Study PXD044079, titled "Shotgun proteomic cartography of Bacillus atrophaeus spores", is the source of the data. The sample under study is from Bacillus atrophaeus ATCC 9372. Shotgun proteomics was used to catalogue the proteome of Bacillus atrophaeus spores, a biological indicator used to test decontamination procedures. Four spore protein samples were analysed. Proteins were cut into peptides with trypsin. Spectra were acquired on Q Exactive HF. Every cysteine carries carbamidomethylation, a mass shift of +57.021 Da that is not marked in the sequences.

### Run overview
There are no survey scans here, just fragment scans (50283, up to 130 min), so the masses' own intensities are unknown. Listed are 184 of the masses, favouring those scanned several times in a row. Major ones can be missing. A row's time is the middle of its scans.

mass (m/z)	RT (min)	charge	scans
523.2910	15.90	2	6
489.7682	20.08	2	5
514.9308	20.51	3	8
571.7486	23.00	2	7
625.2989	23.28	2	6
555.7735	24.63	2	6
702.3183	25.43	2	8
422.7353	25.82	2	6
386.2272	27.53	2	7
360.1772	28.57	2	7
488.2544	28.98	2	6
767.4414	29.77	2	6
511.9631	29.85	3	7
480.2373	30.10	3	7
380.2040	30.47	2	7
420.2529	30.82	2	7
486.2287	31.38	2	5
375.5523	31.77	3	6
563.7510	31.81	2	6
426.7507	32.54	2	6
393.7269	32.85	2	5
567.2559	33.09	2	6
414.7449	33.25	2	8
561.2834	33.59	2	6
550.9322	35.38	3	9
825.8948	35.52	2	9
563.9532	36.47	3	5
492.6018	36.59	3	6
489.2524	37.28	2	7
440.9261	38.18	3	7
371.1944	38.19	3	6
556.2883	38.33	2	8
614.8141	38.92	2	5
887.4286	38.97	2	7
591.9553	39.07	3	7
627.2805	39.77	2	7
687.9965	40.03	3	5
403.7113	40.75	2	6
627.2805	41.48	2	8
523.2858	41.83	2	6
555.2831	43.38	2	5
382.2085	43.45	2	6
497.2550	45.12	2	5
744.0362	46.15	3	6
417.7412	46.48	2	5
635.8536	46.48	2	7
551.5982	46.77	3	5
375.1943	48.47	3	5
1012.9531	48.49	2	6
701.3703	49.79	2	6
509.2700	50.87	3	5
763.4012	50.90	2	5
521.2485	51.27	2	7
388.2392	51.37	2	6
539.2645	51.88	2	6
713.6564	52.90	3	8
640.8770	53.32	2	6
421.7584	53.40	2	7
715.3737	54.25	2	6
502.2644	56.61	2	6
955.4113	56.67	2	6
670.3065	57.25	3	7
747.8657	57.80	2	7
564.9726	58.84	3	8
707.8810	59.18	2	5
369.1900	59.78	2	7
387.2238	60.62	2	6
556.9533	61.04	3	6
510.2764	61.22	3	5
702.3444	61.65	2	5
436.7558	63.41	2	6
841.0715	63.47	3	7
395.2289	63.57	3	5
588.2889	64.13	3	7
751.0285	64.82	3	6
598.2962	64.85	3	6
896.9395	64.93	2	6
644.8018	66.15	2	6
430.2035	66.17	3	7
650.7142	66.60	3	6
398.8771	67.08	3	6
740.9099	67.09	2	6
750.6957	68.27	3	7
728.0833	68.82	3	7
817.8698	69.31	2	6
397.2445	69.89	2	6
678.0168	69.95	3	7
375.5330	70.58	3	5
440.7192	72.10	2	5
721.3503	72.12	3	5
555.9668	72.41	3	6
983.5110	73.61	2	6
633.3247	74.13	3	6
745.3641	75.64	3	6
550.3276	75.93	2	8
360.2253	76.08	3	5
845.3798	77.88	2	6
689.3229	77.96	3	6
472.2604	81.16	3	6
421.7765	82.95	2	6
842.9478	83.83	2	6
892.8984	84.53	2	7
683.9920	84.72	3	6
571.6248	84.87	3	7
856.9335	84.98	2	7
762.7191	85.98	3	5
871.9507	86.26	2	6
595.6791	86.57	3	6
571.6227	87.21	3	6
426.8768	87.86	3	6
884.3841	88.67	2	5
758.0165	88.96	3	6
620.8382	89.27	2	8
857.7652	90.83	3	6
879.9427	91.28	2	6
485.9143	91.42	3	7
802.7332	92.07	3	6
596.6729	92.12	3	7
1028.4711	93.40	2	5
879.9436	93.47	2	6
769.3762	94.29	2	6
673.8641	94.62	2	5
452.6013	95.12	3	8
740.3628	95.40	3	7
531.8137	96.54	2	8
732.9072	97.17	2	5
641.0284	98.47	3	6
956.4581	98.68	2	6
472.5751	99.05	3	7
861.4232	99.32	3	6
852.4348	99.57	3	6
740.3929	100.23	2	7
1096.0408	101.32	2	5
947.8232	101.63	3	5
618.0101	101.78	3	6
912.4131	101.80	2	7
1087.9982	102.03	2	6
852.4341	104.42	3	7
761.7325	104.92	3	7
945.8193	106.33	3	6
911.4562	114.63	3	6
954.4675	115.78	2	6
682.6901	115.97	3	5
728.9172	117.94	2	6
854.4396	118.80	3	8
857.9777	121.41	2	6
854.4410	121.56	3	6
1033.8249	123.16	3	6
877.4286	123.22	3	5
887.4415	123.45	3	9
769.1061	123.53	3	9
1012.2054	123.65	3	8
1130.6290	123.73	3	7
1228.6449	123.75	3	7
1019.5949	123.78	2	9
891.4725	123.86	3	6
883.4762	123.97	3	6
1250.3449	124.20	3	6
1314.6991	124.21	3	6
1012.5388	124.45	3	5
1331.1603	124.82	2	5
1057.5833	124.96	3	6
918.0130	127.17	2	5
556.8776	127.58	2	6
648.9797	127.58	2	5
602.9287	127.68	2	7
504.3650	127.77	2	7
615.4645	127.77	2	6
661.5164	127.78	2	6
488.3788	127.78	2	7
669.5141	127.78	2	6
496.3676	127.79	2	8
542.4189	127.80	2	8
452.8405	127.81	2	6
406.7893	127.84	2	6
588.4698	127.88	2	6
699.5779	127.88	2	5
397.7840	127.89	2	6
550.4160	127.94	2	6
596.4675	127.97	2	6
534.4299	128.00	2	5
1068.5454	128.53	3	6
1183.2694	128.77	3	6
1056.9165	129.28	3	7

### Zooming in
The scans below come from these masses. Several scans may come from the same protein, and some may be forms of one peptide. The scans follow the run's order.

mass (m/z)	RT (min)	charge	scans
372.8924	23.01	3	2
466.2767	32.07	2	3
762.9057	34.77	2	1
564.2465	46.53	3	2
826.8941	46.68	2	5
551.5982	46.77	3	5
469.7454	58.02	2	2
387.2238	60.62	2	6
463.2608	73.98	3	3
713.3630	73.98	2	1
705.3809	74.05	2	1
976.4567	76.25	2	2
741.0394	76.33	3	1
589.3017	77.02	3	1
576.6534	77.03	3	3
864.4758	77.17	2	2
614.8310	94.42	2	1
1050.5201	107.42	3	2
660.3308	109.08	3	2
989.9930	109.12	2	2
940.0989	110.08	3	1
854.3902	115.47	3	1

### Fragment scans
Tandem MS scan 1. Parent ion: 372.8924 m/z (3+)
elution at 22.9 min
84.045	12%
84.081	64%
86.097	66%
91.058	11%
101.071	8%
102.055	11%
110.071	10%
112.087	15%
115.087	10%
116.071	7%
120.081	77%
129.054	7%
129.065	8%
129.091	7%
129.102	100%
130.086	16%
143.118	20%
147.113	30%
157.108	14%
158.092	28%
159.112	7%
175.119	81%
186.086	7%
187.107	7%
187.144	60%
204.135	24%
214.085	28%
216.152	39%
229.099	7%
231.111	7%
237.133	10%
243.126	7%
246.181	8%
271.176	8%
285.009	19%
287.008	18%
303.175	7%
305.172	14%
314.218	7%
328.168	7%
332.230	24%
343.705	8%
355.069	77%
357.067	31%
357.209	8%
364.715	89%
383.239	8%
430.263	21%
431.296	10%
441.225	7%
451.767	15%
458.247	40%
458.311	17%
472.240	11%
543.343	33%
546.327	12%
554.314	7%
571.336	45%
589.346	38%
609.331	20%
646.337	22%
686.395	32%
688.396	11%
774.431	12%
Annotated peaks: 147.113 [y1], 204.135 [y2], 332.230 [y3], 431.296 [y4], 216.152 [y4++], 546.327 [y5], 774.431 [y7], 451.767 [y8++], 571.336 [b5], 129.102 [y1-H2O], 130.086 [y1-NH3], 187.107 [y2-NH3], 314.218 [y3-H2O], 554.314 [b5-NH3], 187.144 [a2], 357.209 [int. LKD], 472.240 [int. KDID], 84.081 [imm K-NH3], 86.097 [imm L/I]
Proposed sequence: TLKDIDVKGK
Conf.: high, 99%
Source protein: Phosphoglycerate kinase (pgk, A0ABM5M189)

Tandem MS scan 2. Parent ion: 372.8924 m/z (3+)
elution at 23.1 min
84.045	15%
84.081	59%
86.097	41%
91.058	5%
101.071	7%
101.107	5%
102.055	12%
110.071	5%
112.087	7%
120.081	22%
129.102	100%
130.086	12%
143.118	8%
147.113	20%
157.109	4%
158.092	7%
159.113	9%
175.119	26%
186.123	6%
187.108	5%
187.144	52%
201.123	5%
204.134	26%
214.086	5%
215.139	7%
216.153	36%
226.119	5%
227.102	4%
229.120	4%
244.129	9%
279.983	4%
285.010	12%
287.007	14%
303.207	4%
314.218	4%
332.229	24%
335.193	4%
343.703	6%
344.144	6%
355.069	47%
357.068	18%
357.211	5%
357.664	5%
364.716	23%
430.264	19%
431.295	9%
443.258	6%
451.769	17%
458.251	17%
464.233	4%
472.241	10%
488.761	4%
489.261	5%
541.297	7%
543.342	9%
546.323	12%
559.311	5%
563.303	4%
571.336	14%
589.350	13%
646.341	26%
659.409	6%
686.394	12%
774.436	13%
Same precursor as scan 1 and at about the same time. The peaks in common include that scan's y1, y2, y3, y4, y4++, y5, y7 and y8++.
Annotated peaks: 147.113 [y1], 204.134 [y2], 332.229 [y3], 431.295 [y4], 216.153 [y4++], 546.323 [y5], 659.409 [y6], 774.436 [y7], 451.769 [y8++], 215.139 [b2], 129.102 [y1-H2O], 130.086 [y1-NH3], 186.123 [y2-H2O], 187.108 [y2-NH3], 314.218 [y3-H2O], 443.258 [y8-NH3++], 187.144 [a2], 344.144 [int. DID], 357.211 [int. LKD], 472.241 [int. KDID], 84.081 [imm K-NH3], 86.097 [imm L/I], 101.107 [imm K]
Proposed sequence: TLKDIDVKGK
Conf.: high, 99%
Source protein: Phosphoglycerate kinase (pgk, A0ABM5M189)

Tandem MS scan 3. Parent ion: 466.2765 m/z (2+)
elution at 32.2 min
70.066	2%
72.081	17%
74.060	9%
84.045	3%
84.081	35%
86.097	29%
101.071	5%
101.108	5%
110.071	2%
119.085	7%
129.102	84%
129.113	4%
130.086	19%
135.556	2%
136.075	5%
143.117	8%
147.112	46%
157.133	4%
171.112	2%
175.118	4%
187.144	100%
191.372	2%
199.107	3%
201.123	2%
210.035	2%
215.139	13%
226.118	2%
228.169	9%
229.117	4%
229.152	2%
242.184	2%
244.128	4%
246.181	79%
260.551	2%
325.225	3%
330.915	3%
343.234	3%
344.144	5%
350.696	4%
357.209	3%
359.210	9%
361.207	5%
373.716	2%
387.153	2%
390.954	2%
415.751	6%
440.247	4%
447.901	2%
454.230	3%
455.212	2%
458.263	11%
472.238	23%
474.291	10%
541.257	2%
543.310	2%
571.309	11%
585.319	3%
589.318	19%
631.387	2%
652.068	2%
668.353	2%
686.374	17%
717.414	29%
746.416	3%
Against scan 1, this peptide measures about 185.12 Da lighter. The peaks in common include that scan's y1. Moved by the same mass, divided by the ion's charge: that scan's y4 to 246.181 (y2 here), y5 to 361.207 (y3 here), y7 to 589.318 (y5 here), y8++ to 359.210 (y6++ here).
Annotated peaks: 147.112 [y1], 246.181 [y2], 361.207 [y3], 474.291 [y4], 589.318 [y5], 717.414 [y6], 359.210 [y6++], 415.751 [y7++], 215.139 [b2], 343.234 [b3], 458.263 [b4], 686.374 [b6], 129.102 [y1-H2O], 130.086 [y1-NH3], 228.169 [y2-H2O], 229.152 [y2-NH3], 571.309 [y5-H2O], 350.696 [y6-NH3++], 325.225 [b3-H2O], 440.247 [b4-H2O], 668.353 [b6-H2O], 74.060 [a1], 187.144 [a2], 201.123 [int. DI-CO], 229.117 [int. DI], 242.184 [int. LK], 244.128 [int. KD], 344.144 [int. DID], 357.209 [int. LKD], 472.238 [int. KDID], 72.081 [imm V], 84.081 [imm K-NH3], 86.097 [imm L/I], 101.108 [imm K]
Proposed sequence: TLKDIDVK
Conf.: high, 99%
Source protein: Phosphoglycerate kinase (pgk, A0ABM5M189)

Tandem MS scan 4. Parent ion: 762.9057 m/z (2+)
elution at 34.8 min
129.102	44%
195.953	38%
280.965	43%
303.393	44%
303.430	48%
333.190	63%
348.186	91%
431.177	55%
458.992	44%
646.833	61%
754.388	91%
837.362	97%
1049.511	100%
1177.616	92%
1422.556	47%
Annotated peaks: 348.186 [y3], 837.362 [b7], 1049.511 [b9], 1177.616 [b10], 129.102 [y1-H2O], 754.388 [precursor-NH3++]
Proposed sequence: TRETYADVIKNSK
Conf.: fairly high, 90%
Source protein: Phosphoglycerate kinase (pgk, A0ABM5M189)

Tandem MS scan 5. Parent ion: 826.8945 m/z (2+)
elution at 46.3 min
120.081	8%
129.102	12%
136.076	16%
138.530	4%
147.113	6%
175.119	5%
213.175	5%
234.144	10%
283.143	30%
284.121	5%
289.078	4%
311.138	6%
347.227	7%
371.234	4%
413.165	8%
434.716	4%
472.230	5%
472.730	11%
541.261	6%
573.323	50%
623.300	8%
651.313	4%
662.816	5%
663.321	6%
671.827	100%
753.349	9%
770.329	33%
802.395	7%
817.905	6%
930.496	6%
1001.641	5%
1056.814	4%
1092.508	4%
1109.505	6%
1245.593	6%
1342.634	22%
Annotated peaks: 147.113 [y1], 234.144 [y2], 347.227 [y3], 573.323 [y5], 802.395 [y7], 930.496 [y8], 1245.593 [y11], 623.300 [y11++], 1342.634 [y12], 671.827 [y12++], 311.138 [b2], 129.102 [y1-H2O], 662.816 [y12-H2O++], 283.143 [a2], 413.165 [int. PGEE], 541.261 [int. PGEEK], 120.081 [imm F], 136.076 [imm Y], 663.321 [y12-H2O++ isotope]
Proposed sequence: FYPGEEKNDPELSK
Conf.: high, 99%
Source protein: Phosphoglycerate kinase (pgk, A0ABM5M189)

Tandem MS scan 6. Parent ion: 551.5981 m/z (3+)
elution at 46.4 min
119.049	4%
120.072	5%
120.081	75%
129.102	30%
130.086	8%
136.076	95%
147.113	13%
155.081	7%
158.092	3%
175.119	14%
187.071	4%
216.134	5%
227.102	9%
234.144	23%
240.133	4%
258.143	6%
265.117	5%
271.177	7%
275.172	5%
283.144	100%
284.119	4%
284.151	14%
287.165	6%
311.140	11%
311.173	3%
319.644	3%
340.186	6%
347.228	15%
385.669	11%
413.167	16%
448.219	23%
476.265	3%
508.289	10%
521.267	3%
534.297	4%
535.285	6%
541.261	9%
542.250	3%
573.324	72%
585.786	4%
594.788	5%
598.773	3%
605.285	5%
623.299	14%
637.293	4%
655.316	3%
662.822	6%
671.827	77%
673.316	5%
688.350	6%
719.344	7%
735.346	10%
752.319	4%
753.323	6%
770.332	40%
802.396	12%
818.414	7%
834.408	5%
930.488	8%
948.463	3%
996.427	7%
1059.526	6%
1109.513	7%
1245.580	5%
Same neutral mass as scan 5, at another charge and at about the same time. Shared peaks include that scan's y2, y3, y5, y7, y8, y11, y11++ and y12++.
Annotated peaks: 147.113 [y1], 234.144 [y2], 347.228 [y3], 476.265 [y4], 573.324 [y5], 287.165 [y5++], 688.350 [y6], 802.396 [y7], 930.488 [y8], 1059.526 [y9], 594.788 [y10++], 1245.580 [y11], 623.299 [y11++], 671.827 [y12++], 448.219 [y12+++], 311.140 [b2], 129.102 [y1-H2O], 130.086 [y1-NH3], 216.134 [y2-H2O], 521.267 [y9-H2O++], 585.786 [y10-H2O++], 662.822 [y12-H2O++], 283.144 [a2], 155.081 [int. PG], 187.071 [int. GE], 227.102 [int. PE], 240.133 [int. EK-H2O], 258.143 [int. EK], 340.186 [int. PEL], 413.167 [int. PGEE], 541.261 [int. PGEEK], 120.081 [imm F], 136.076 [imm Y]
Proposed sequence: FYPGEEKNDPELSK
Conf.: high, 99%
Source protein: Phosphoglycerate kinase (pgk, A0ABM5M189)

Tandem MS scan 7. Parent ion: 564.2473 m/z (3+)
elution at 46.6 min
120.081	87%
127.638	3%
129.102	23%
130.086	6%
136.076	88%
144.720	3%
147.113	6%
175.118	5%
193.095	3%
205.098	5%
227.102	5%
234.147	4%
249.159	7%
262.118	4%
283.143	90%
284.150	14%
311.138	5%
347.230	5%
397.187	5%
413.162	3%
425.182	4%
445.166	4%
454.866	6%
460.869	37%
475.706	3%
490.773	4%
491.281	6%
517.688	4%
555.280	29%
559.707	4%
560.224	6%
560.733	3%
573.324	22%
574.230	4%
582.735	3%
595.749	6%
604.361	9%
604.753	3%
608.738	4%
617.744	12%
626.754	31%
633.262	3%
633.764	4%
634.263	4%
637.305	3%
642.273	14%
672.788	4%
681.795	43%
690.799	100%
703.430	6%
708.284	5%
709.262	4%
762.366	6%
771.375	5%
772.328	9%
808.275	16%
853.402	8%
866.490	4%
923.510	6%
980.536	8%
Relative to scan 5, the neutral mass is about 37.95 Da heavier. Recurring here: that scan's b2, y1, y2, y3 and y5. Shifted by that mass, divided by the ion's charge: that scan's y11++ to 642.273, y12++ to 690.799.
Annotated peaks: 147.113 [y1], 234.147 [y2], 347.230 [y3], 573.324 [y5], 642.273 [y11++], 690.799 [y12++], 460.869 [y12+++], 772.328 [y13++], 311.138 [b2], 559.707 [b9++], 129.102 [y1-H2O], 130.086 [y1-NH3], 604.753 [y10-H2O++], 633.262 [y11-H2O++], 633.764 [y11-NH3++], 681.795 [y12-H2O++], 283.143 [a2], 227.102 [int. PE], 120.081 [imm F], 136.076 [imm Y], 634.263 [y11-NH3++ isotope]
Proposed sequence: FYPGEEKNDPELSK, carrying a calcium ion in place of two protons (+37.947 Da) at an undetermined site
Conf.: fairly high, 90%
Source protein: Phosphoglycerate kinase (pgk, A0ABM5M189)

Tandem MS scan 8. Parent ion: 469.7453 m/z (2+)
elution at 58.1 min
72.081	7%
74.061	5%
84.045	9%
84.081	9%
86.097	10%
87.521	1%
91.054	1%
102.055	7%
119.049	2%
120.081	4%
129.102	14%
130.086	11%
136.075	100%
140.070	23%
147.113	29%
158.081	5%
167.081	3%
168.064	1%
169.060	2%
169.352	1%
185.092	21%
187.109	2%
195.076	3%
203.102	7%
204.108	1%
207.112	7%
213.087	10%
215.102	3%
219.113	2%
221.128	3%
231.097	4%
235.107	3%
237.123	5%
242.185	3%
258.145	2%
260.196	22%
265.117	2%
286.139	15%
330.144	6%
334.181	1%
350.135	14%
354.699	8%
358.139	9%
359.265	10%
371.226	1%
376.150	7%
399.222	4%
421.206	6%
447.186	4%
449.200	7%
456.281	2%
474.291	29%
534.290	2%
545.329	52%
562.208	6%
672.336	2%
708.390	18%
Annotated peaks: 147.113 [y1], 260.196 [y2], 359.265 [y3], 474.291 [y4], 545.329 [y5], 708.390 [y6], 354.699 [y6++], 231.097 [b2], 129.102 [y1-H2O], 130.086 [y1-NH3], 242.185 [y2-H2O], 456.281 [y4-H2O], 213.087 [b2-H2O], 376.150 [b3-H2O], 447.186 [b4-H2O], 562.208 [b5-H2O], 102.055 [a1], 203.102 [a2], 187.109 [int. DV-CO], 207.112 [int. YA-CO], 215.102 [int. DV], 235.107 [int. YA], 237.123 [int. TY-CO], 265.117 [int. TY], 286.139 [int. ADV], 350.135 [int. YAD], 399.222 [int. ADVI], 449.200 [int. YADV], 72.081 [imm V], 74.061 [imm T], 84.045 [imm E-H2O], 84.081 [imm K-NH3], 86.097 [imm L/I], 136.075 [imm Y]
Proposed sequence: ETYADVIK
Conf.: high, 99%
Source protein: Phosphoglycerate kinase (pgk, A0ABM5M189)

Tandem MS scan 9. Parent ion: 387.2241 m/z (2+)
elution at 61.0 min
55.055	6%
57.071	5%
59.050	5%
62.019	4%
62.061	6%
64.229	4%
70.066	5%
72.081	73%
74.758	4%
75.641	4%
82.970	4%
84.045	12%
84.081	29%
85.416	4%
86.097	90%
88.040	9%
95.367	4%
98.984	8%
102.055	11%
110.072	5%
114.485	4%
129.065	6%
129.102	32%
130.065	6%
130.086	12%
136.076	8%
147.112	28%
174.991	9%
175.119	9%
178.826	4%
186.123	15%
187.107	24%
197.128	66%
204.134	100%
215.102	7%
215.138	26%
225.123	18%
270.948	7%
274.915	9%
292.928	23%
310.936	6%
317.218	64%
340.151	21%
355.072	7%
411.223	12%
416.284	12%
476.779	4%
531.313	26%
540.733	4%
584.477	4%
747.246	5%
Annotated peaks: 147.112 [y1], 204.134 [y2], 317.218 [y3], 416.284 [y4], 531.313 [y5], 129.102 [y1-H2O], 130.086 [y1-NH3], 186.123 [y2-H2O], 187.107 [y2-NH3], 225.123 [b2-H2O], 340.151 [b3-H2O], 102.055 [a1], 215.138 [a2], 215.102 [int. DV], 72.081 [imm V], 84.045 [imm E-H2O], 84.081 [imm K-NH3], 86.097 [imm L/I], 88.040 [imm D]
Proposed sequence: ELDVLGK
Conf.: high, 99%
Source protein: Phosphoglycerate kinase (pgk, A0ABM5M189)

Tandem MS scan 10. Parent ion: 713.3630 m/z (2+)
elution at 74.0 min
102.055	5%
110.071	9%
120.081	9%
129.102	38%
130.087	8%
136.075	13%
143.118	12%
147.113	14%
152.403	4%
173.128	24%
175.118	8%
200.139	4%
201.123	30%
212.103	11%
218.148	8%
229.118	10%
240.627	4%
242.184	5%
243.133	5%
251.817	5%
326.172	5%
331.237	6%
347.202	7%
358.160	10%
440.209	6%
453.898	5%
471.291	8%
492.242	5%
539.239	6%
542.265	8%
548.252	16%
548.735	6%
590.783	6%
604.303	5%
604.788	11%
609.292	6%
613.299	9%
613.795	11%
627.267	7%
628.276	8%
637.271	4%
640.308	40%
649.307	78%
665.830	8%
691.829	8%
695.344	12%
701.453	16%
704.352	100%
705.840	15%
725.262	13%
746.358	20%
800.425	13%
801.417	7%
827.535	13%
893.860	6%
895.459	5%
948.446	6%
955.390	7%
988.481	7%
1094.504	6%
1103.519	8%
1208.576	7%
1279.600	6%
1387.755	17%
Annotated peaks: 147.113 [y1], 218.148 [y2], 331.237 [y3], 701.453 [y6], 613.299 [y10++], 201.123 [b2], 725.262 [b6], 548.252 [b9++], 1208.576 [b10], 604.788 [b10++], 1279.600 [b11], 640.308 [b11++], 129.102 [y1-H2O], 130.087 [y1-NH3], 200.139 [y2-H2O], 1094.504 [y9-H2O], 604.303 [y10-H2O++], 948.446 [b8-H2O], 539.239 [b9-H2O++], 173.128 [a2], 704.352 [precursor-H2O++], 242.184 [int. KI], 243.133 [int. IE], 102.055 [imm E]
Proposed sequence: SLLEEDKIELAK plus a calcium ion in place of two protons (+37.947 Da), site not determined
Conf.: low, 40%
Source protein: Phosphoglycerate kinase (pgk, A0ABM5M189), if the peptide is right

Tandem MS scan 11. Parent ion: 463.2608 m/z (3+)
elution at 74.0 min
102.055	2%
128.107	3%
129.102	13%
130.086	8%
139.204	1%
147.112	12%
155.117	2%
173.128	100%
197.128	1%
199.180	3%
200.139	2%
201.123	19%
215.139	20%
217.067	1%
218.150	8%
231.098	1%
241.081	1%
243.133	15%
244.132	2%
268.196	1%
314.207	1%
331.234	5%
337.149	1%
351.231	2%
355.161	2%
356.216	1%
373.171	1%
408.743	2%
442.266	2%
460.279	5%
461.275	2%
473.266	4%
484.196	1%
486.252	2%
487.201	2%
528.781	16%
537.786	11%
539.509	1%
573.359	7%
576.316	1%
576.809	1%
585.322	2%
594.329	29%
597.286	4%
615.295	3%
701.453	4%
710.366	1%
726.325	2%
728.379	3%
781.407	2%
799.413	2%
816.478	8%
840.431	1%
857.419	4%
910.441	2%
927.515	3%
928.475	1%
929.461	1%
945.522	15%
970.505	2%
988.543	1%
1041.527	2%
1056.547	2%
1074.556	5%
Annotated peaks: 147.112 [y1], 218.150 [y2], 331.234 [y3], 460.279 [y4], 573.359 [y5], 701.453 [y6], 351.231 [y6++], 816.478 [y7], 408.743 [y7++], 945.522 [y8], 473.266 [y8++], 1074.556 [y9], 537.786 [y9++], 594.329 [y10++], 201.123 [b2], 314.207 [b3], 129.102 [y1-H2O], 130.086 [y1-NH3], 200.139 [y2-H2O], 442.266 [y4-H2O], 927.515 [y8-H2O], 1056.547 [y9-H2O], 528.781 [y9-H2O++], 585.322 [y10-H2O++], 576.809 [b10-H2O++], 173.128 [a2], 215.139 [int. LE-CO], 243.133 [int. LE], 355.161 [int. EDK-H2O], 356.216 [int. LLE], 373.171 [int. EDK], 486.252 [int. EDKI], 487.201 [int. LEED], 102.055 [imm E]
Proposed sequence: SLLEEDKIELAK
Conf.: high, 99%
Source protein: Phosphoglycerate kinase (pgk, A0ABM5M189)

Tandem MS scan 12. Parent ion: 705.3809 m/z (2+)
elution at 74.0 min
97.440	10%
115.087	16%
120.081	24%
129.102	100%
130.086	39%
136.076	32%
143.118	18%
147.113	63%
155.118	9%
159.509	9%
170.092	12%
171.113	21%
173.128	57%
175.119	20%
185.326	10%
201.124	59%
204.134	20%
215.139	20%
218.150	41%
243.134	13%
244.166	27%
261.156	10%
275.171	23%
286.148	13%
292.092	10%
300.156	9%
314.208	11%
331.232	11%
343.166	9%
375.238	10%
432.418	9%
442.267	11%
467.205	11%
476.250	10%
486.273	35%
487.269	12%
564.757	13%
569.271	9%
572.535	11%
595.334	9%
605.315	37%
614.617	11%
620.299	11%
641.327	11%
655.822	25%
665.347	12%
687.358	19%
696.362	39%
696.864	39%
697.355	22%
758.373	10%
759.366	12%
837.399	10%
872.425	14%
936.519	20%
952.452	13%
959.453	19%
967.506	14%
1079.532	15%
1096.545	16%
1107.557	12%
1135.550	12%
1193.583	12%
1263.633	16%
Compared with scan 11, this peptide measures about 21.99 Da heavier. The peaks in common include that scan's b2, b3, y1, y2 and y3. Shifted by that mass, divided by the ion's charge: scan 11's y5 to 595.334, y8 to 967.506, y9 to 1096.545, y10++ to 605.315.
Annotated peaks: 147.113 [y1], 218.150 [y2], 331.232 [y3], 595.334 [y5], 967.506 [y8], 1096.545 [y9], 605.315 [y10++], 201.124 [b2], 314.208 [b3], 1079.532 [b9], 1263.633 [b11], 129.102 [y1-H2O], 130.086 [y1-NH3], 173.128 [a2], 696.362 [precursor-H2O++], 696.864 [precursor-NH3++]
Proposed sequence: SLLEEDKIELAK, carrying a sodium ion in place of a proton (+21.982 Da) at an undetermined site
Conf.: fairly high, 90%
Source protein: Phosphoglycerate kinase (pgk, A0ABM5M189)

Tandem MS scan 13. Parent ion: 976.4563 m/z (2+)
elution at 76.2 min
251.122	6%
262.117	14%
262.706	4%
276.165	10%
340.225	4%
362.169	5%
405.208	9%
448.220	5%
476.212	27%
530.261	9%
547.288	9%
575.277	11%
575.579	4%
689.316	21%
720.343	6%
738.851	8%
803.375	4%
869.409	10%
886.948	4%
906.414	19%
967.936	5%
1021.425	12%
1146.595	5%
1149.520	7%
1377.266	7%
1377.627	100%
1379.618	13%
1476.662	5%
Annotated peaks: 276.165 [y2], 405.208 [y3], 720.343 [y6], 906.414 [y8], 1021.425 [y9], 1149.520 [y10], 1377.627 [y12], 689.316 [y12++], 738.851 [y13++], 869.409 [y15++], 362.169 [b3], 476.212 [b4], 575.277 [b5], 803.375 [b7], 448.220 [a4], 547.288 [a5], 967.936 [precursor-NH3++], 262.117 [int. FN]
Proposed sequence: VDFNVPMKDGEVTDETR
Conf.: high, 99%
Source protein: Phosphoglycerate kinase (pgk, A0ABM5M189)

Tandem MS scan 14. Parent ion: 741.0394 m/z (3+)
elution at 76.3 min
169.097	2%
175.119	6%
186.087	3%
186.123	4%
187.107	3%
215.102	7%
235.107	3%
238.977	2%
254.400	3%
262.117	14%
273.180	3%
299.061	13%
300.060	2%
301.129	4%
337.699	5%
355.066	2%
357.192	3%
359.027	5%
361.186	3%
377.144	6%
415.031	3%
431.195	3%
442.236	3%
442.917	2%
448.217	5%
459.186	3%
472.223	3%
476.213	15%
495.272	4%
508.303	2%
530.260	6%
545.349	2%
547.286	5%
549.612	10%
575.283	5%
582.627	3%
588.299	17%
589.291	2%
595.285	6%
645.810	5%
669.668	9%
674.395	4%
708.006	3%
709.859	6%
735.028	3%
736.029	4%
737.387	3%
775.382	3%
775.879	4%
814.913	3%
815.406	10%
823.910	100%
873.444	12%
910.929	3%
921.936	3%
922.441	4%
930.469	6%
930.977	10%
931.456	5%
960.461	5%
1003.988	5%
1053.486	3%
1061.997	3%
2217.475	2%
Against scan 13, the neutral mass is about 269.20 Da heavier. Recurring here: scan 13's b4 and b5. Moved by the same mass, divided by the ion's charge: scan 13's y3 to 674.395 (y5 here), y12++ to 823.910 (y14++ here), y13++ to 873.444 (y15++ here), y15++ to 1003.988 (y17++ here).
Annotated peaks: 175.119 [y1], 545.349 [y4], 273.180 [y4++], 674.395 [y5], 337.699 [y5++], 495.272 [y8++], 588.299 [y10++], 645.810 [y11++], 709.859 [y12++], 775.382 [y13++], 823.910 [y14++], 873.444 [y15++], 930.469 [y16++], 1003.988 [y17++], 669.668 [y17+++], 215.102 [b2], 476.213 [b4], 575.283 [b5], 931.456 [b8], 814.913 [y14-H2O++], 815.406 [y14-NH3++], 921.936 [y16-NH3++], 459.186 [b4-NH3], 187.107 [a2], 448.217 [a4], 547.286 [a5], 735.028 [precursor-H2O+++], 262.117 [int. FN], 357.192 [int. PMK], 361.186 [int. FNV], 377.144 [int. DFN], 472.223 [int. PMKD], 775.879 [y13++ isotope], 922.441 [y16-NH3++ isotope], 930.977 [y16++ isotope]
Proposed sequence: VDFNVPMKDGEVTDETRIR
Conf.: high, 99%
Source protein: Phosphoglycerate kinase (pgk, A0ABM5M189)

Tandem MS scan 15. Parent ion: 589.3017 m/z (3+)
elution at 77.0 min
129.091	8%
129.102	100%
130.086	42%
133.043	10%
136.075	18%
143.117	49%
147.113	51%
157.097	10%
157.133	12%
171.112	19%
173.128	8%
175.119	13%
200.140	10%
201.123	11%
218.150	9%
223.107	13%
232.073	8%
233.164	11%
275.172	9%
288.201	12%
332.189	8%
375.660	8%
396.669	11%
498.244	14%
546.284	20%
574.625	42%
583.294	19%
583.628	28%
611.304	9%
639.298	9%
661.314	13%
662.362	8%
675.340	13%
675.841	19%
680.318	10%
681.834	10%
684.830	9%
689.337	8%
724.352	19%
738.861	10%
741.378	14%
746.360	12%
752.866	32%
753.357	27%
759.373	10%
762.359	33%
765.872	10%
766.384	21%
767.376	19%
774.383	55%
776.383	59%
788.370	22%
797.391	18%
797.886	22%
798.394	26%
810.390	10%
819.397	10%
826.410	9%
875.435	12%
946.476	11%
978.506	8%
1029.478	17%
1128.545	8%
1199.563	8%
Annotated peaks: 147.113 [y1], 218.150 [y2], 275.172 [y3], 332.189 [y4], 798.394 [y15++], 171.112 [b2], 396.669 [b7++], 661.314 [b12++], 746.360 [b14++], 810.390 [b16++], 129.102 [y1-H2O], 130.086 [y1-NH3], 200.140 [y2-H2O], 201.123 [y2-NH3], 689.337 [y13-NH3++], 765.872 [b15-H2O++], 143.117 [a2], 583.294 [precursor-H2O+++], 583.628 [precursor-NH3+++]
Proposed sequence: AVSNPERPFTAIIGGAK plus a calcium ion in place of two protons (+37.947 Da), site not determined
Conf.: low, 40%
Source protein: Phosphoglycerate kinase (pgk, A0ABM5M189), if the peptide is right

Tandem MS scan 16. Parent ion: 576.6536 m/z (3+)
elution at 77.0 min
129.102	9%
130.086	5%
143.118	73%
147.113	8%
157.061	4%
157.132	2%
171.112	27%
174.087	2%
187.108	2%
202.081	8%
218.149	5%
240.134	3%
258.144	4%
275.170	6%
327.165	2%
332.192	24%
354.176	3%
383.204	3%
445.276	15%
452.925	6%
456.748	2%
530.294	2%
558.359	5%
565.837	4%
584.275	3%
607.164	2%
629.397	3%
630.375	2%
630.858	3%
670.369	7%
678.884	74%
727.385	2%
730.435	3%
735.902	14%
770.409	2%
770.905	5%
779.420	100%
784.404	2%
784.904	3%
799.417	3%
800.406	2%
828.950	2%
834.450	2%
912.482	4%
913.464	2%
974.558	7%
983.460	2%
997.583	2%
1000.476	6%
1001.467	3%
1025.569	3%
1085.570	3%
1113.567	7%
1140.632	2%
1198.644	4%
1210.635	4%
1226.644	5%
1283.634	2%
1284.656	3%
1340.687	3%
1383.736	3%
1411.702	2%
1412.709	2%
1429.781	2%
Annotated peaks: 147.113 [y1], 218.149 [y2], 275.170 [y3], 332.192 [y4], 445.276 [y5], 558.359 [y6], 629.397 [y7], 974.558 [y10], 565.837 [y11++], 678.884 [y13++], 735.902 [y14++], 779.420 [y15++], 828.950 [y16++], 171.112 [b2], 258.144 [b3], 727.385 [b14++], 129.102 [y1-H2O], 130.086 [y1-NH3], 670.369 [y13-NH3++], 770.409 [y15-H2O++], 770.905 [y15-NH3++], 240.134 [b3-H2O], 354.176 [b4-H2O], 143.118 [a2], 174.087 [int. SN-CO], 187.108 [int. VS], 202.081 [int. SN], 383.204 [int. PER], 530.294 [int. PFTAI]
Proposed sequence: AVSNPERPFTAIIGGAK
Conf.: high, 99%
Source protein: Phosphoglycerate kinase (pgk, A0ABM5M189)

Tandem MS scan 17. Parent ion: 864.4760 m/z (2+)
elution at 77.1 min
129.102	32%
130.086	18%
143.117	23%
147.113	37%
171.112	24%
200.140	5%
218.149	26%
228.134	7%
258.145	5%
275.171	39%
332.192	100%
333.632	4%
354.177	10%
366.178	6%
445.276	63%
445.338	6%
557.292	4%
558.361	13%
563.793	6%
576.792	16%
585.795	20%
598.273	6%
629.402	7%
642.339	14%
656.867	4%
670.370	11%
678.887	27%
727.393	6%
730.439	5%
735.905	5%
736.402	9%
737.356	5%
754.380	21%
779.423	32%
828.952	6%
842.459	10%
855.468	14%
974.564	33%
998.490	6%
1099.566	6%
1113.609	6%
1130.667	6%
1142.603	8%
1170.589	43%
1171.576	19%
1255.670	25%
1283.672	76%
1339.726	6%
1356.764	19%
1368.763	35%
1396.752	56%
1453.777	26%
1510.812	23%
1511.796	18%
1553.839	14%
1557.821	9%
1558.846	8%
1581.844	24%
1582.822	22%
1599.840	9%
Same neutral mass as scan 16, at another charge and at about the same time. Shared peaks include that scan's y5, y6, y7, y10, y13++, y14++, y15++ and y16++.
Annotated peaks: 147.113 [y1], 218.149 [y2], 275.171 [y3], 332.192 [y4], 445.276 [y5], 558.361 [y6], 629.402 [y7], 730.439 [y8], 974.564 [y10], 1130.667 [y11], 1356.764 [y13], 678.887 [y13++], 735.905 [y14++], 1557.821 [y15], 779.423 [y15++], 828.952 [y16++], 171.112 [b2], 258.145 [b3], 598.273 [b6], 754.380 [b7], 998.490 [b9], 1170.589 [b11], 585.795 [b11++], 1283.672 [b12], 642.339 [b12++], 1396.752 [b13], 1453.777 [b14], 727.393 [b14++], 1510.812 [b15], 1581.844 [b16], 129.102 [y1-H2O], 130.086 [y1-NH3], 200.140 [y2-H2O], 1339.726 [y13-NH3], 670.370 [y13-NH3++], 354.177 [b4-H2O], 737.356 [b7-NH3], 576.792 [b11-H2O++], 143.117 [a2], 1255.670 [a12], 1368.763 [a13], 1553.839 [a16], 855.468 [precursor-H2O++], 228.134 [int. IGG], 736.402 [y14++ isotope]
Proposed sequence: AVSNPERPFTAIIGGAK
Conf.: high, 99%
Source protein: Phosphoglycerate kinase (pgk, A0ABM5M189)

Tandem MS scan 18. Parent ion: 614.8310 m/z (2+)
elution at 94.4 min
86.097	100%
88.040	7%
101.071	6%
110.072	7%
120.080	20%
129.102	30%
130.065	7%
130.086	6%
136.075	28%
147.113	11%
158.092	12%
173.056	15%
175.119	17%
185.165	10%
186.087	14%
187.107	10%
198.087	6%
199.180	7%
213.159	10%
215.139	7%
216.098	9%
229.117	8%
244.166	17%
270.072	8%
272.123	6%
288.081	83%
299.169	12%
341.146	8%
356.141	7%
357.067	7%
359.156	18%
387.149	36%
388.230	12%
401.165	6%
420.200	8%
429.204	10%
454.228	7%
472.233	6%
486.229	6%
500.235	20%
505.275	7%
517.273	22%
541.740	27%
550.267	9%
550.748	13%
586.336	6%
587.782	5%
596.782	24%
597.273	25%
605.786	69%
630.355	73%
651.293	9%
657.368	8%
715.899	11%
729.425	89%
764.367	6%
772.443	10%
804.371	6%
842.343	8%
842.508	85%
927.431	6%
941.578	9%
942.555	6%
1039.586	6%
Annotated peaks: 175.119 [y1], 388.230 [y3], 517.273 [y4], 630.355 [y5], 729.425 [y6], 842.508 [y7], 941.578 [y8], 173.056 [b2], 288.081 [b3], 387.149 [b4], 500.235 [b5], 158.092 [y1-NH3], 1039.586 [y9-NH3], 270.072 [b3-H2O], 88.040 [a1], 359.156 [a4], 185.165 [int. VL-CO], 213.159 [int. VL], 272.123 [int. GDV], 86.097 [imm L/I]
Proposed sequence: DGDVLVLENVR
Conf.: high, 99%
Source protein: Phosphoglycerate kinase (pgk, A0ABM5M189)

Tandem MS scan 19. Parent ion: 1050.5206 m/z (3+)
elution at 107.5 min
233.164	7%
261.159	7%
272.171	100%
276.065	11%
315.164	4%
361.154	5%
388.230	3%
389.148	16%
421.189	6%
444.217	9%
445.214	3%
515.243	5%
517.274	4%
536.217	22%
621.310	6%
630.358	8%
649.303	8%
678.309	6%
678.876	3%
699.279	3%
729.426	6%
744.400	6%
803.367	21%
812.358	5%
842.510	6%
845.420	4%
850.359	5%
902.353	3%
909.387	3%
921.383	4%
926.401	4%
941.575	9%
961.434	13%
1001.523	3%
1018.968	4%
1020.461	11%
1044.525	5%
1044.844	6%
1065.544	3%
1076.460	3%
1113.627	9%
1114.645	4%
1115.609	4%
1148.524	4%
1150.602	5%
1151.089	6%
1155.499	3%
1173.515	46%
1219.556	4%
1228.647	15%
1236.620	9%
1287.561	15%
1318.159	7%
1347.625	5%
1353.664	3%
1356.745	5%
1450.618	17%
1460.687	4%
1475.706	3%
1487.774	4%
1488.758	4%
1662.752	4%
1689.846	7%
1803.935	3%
Compared with scan 18, the neutral mass is about 1920.89 Da heavier. Shared peaks include scan 18's y3, y4, y5, y6, y7 and y8.
Annotated peaks: 388.230 [y3], 517.274 [y4], 630.358 [y5], 729.426 [y6], 842.510 [y7], 941.575 [y8], 1113.627 [y10], 1228.647 [y11], 1356.745 [y12], 678.876 [y12++], 1487.774 [y13], 744.400 [y13++], 1689.846 [y15], 845.420 [y15++], 1001.523 [y18++], 1065.544 [y19++], 1150.602 [y21++], 1236.620 [y23++], 1318.159 [y24++], 1353.664 [y25++], 1475.706 [y27++], 315.164 [b3], 444.217 [b4], 515.243 [b5], 678.309 [b6], 850.359 [b8], 921.383 [b9], 1020.461 [b10], 1148.524 [b11], 1219.556 [b12], 1347.625 [b13], 1460.687 [b14], 1662.752 [b16], 961.434 [b18++], 1018.968 [b19++], 1044.525 [precursor-H2O+++], 1044.844 [precursor-NH3+++]
Proposed sequence: KADEAYGDAVQAQISDMKDGDVLVLENVR
Conf.: high, 99%
Source protein: Phosphoglycerate kinase (pgk, A0ABM5M189)
Apparently also in the isolation window: FICDIYNPDGTPFDGDPR, 2+, precursor 1049.96. Ions: 261.159 [b2], 272.171 [y2], 421.189 [b3], 536.217 [b4], 649.303 [b5], 803.367 [y7], 812.358 [b6], 926.401 [b7], 1076.460 [y10], 1173.515 [y11], 1287.561 [y12], 1450.618 [y13]

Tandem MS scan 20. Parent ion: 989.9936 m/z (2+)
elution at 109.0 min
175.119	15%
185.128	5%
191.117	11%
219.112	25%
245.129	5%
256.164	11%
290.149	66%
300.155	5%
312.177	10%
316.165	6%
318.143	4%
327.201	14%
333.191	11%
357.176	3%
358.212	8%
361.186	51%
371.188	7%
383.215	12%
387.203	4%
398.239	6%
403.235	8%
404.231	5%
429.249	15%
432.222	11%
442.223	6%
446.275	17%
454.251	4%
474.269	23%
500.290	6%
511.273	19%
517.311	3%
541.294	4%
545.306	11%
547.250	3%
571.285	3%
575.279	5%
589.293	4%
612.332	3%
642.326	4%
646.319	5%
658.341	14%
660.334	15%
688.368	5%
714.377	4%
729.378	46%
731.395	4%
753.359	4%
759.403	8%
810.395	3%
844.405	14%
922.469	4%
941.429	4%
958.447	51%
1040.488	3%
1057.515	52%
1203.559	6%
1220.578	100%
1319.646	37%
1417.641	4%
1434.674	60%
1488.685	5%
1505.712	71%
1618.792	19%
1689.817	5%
Annotated peaks: 175.119 [y1], 312.177 [y2], 383.215 [y3], 454.251 [y4], 511.273 [y5], 658.341 [y6], 729.378 [y7], 844.405 [y8], 958.447 [y9], 1057.515 [y10], 1220.578 [y11], 1319.646 [y12], 1434.674 [y13], 1505.712 [y14], 753.359 [y14++], 1618.792 [y15], 1689.817 [y16], 219.112 [b2], 290.149 [b3], 361.186 [b4], 474.269 [b5], 545.306 [b6], 660.334 [b7], 759.403 [b8], 922.469 [b9], 941.429 [y9-NH3], 1040.488 [y10-NH3], 1203.559 [y11-NH3], 1417.641 [y13-NH3], 1488.685 [y14-NH3], 642.326 [b7-H2O], 191.117 [a2], 333.191 [a4], 446.275 [a5], 517.311 [a6], 185.128 [int. AL], 256.164 [int. AAL], 300.155 [int. LAD], 327.201 [int. AALA], 403.235 [int. FAAL]
Proposed sequence: AFAALADVYVNDAFGAAHR
Conf.: high, 99%
Source protein: Phosphoglycerate kinase (pgk, A0ABM5M189)

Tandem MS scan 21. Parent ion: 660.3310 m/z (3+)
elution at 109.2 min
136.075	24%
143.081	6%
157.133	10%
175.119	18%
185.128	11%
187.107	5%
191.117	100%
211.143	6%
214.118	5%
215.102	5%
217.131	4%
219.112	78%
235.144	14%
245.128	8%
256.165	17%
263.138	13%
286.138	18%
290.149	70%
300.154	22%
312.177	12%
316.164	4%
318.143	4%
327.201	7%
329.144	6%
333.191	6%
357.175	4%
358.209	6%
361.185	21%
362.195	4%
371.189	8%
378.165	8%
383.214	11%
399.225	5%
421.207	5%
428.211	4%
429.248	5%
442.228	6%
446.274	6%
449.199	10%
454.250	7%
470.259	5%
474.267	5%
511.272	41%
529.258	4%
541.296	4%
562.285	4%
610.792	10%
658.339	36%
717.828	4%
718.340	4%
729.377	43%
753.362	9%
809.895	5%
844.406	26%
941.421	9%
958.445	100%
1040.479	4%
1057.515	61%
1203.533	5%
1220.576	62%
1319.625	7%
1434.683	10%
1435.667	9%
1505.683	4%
Same neutral mass as scan 20, in a different charge state and at about the same time. The peaks in common include scan 20's y6, y7, y8, y9, y10, y11, y13 and y14++.
Annotated peaks: 175.119 [y1], 312.177 [y2], 383.214 [y3], 454.250 [y4], 511.272 [y5], 658.339 [y6], 729.377 [y7], 844.406 [y8], 958.445 [y9], 1057.515 [y10], 529.258 [y10++], 1220.576 [y11], 610.792 [y11++], 1434.683 [y13], 753.362 [y14++], 809.895 [y15++], 219.112 [b2], 290.149 [b3], 361.185 [b4], 474.267 [b5], 941.421 [y9-NH3], 1040.479 [y10-NH3], 191.117 [a2], 333.191 [a4], 446.274 [a5], 143.081 [int. AA], 157.133 [int. AL-CO], 185.128 [int. AL], 187.107 [int. DV-CO], 214.118 [int. VN], 215.102 [int. DV], 235.144 [int. VY-CO], 256.165 [int. AAL], 263.138 [int. VY], 286.138 [int. ADV], 300.154 [int. LAD], 327.201 [int. AALA], 329.144 [int. VND], 371.189 [int. ALAD], 378.165 [int. DVY], 399.225 [int. LADV], 449.199 [int. ADVY], 136.075 [imm Y]
Proposed sequence: AFAALADVYVNDAFGAAHR
Conf.: high, 99%
Source protein: Phosphoglycerate kinase (pgk, A0ABM5M189)

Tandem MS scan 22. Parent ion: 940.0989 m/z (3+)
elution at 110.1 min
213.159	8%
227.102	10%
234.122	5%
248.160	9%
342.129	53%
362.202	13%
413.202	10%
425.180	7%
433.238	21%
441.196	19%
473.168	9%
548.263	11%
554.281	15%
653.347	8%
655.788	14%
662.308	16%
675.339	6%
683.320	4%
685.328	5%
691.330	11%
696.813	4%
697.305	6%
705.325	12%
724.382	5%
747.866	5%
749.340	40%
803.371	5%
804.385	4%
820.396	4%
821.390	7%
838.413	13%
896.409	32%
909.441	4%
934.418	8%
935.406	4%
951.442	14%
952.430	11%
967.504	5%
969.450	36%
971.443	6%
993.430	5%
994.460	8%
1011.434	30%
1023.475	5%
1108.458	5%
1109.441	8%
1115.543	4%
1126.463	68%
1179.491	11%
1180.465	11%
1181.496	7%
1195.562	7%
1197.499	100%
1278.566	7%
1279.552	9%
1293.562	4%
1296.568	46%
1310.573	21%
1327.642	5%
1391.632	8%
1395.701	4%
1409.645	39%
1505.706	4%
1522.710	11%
Annotated peaks: 248.160 [y2], 362.202 [y3], 433.238 [y4], 548.263 [y5], 662.308 [y6], 749.340 [y7], 896.409 [y8], 1011.434 [y9], 1126.463 [y10], 1197.499 [y11], 1296.568 [y12], 675.339 [b6], 838.413 [b7], 969.450 [b8], 1310.573 [b11], 655.788 [b11++], 1409.645 [b12], 705.325 [b12++], 1522.710 [b13], 993.430 [y9-H2O], 1108.458 [y10-H2O], 1109.441 [y10-NH3], 1179.491 [y11-H2O], 1180.465 [y11-NH3], 1278.566 [y12-H2O], 1279.552 [y12-NH3], 803.371 [y15-H2O++], 820.396 [b7-H2O], 821.390 [b7-NH3], 951.442 [b8-H2O], 952.430 [b8-NH3], 1391.632 [b12-H2O], 696.813 [b12-NH3++], 1505.706 [b13-NH3], 934.418 [precursor-NH3+++], 213.159 [int. VL], 227.102 [int. PE], 342.129 [int. PED], 425.180 [int. NFY], 441.196 [int. PEDV], 473.168 [int. MPED], 554.281 [int. PEDVL], 653.347 [int. PEDVLV]
Proposed sequence: EKGVNFYMPEDVLVADDFSNDANTK
Conf.: high, 99%
Source protein: Phosphoglycerate kinase (pgk, A0ABM5M189)

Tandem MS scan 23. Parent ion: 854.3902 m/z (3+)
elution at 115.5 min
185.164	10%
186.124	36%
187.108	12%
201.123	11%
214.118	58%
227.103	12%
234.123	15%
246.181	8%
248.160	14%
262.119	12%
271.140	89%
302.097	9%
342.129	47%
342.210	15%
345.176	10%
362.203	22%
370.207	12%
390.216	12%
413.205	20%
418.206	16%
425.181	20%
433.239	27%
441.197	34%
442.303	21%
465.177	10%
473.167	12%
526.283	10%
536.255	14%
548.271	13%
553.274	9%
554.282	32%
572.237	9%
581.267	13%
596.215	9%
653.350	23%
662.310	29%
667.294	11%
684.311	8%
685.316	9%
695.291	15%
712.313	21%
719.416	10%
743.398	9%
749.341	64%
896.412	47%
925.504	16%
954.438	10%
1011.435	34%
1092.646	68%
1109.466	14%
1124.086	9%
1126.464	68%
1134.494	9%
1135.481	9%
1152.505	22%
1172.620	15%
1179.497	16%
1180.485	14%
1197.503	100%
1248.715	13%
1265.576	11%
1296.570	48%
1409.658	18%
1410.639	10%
Relative to scan 22, this peptide measures about 257.13 Da lighter. Shared peaks include scan 22's y5, y6, y7, y8, y9, y10, y11 and y12. Moved by the same mass: that scan's b6 to 418.206 (b4 here), b8 to 712.313 (b6 here), b12 to 1152.505 (b10 here), b13 to 1265.576 (b11 here).
Annotated peaks: 248.160 [y2], 362.203 [y3], 433.239 [y4], 548.271 [y5], 662.310 [y6], 749.341 [y7], 896.412 [y8], 1011.435 [y9], 1126.464 [y10], 1197.503 [y11], 1296.570 [y12], 1409.658 [y13], 271.140 [b3], 418.206 [b4], 581.267 [b5], 712.313 [b6], 1152.505 [b10], 1265.576 [b11], 345.176 [y3-NH3], 1179.497 [y11-H2O], 1180.485 [y11-NH3], 695.291 [b6-NH3], 1134.494 [b10-H2O], 1135.481 [b10-NH3], 390.216 [a4], 553.274 [a5], 186.124 [int. VN-CO], 214.118 [int. VN], 227.103 [int. PE], 234.123 [int. NF-CO], 262.119 [int. NF], 302.097 [int. ADD], 342.129 [int. PED], 425.181 [int. NFY], 441.197 [int. PEDV], 473.167 [int. MPED], 554.282 [int. PEDVL], 653.350 [int. PEDVLV]
Proposed sequence: GVNFYMPEDVLVADDFSNDANTK
Conf.: high, 99%
Source protein: Phosphoglycerate kinase (pgk, A0ABM5M189)

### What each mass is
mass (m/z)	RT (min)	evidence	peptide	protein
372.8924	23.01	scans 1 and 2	TLKDIDVKGK	pgk
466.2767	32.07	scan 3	TLKDIDVK	pgk
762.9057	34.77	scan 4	TRETYADVIKNSK	pgk
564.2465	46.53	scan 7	FYPGEEKNDPELSK with a calcium ion in place of two protons (+37.947 Da) (unlocalised)	pgk
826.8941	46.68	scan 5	FYPGEEKNDPELSK	pgk
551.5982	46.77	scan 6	FYPGEEKNDPELSK	pgk
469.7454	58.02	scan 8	ETYADVIK	pgk
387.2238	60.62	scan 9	ELDVLGK	pgk
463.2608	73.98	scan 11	SLLEEDKIELAK	pgk
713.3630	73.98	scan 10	SLLEEDKIELAK + a calcium ion in place of two protons (+37.947 Da) (site open) (only a guess)	pgk, if the peptide is right
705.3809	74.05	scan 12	SLLEEDKIELAK with a sodium ion in place of a proton (+21.982 Da); the site is not settled	pgk
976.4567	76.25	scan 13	VDFNVPMKDGEVTDETR	pgk
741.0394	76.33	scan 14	VDFNVPMKDGEVTDETRIR	pgk
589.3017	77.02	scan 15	AVSNPERPFTAIIGGAK + a calcium ion in place of two protons (+37.947 Da) (site open) (only a guess)	pgk, if the peptide is right
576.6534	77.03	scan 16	AVSNPERPFTAIIGGAK	pgk
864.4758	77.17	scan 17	AVSNPERPFTAIIGGAK	pgk
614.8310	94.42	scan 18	DGDVLVLENVR	pgk
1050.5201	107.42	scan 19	KADEAYGDAVQAQISDMKDGDVLVLENVR	pgk
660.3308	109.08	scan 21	AFAALADVYVNDAFGAAHR	pgk
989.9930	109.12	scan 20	AFAALADVYVNDAFGAAHR	pgk
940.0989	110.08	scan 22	EKGVNFYMPEDVLVADDFSNDANTK	pgk
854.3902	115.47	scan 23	GVNFYMPEDVLVADDFSNDANTK	pgk

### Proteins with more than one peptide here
- Scans 1, 2, 3, 4, 5, 6, 7, 8, 9, 11, 12, 13, 14, 16, 17, 18, 19, 20, 21, 22 and 23: 15 peptides of Phosphoglycerate kinase (pgk, A0ABM5M189). These scans cover residues 5-14, 20-38, 90-151, 174-197, 236-247, 255-279 and 299-311 of its 394 residues. Scans 10 and 15 may belong here too.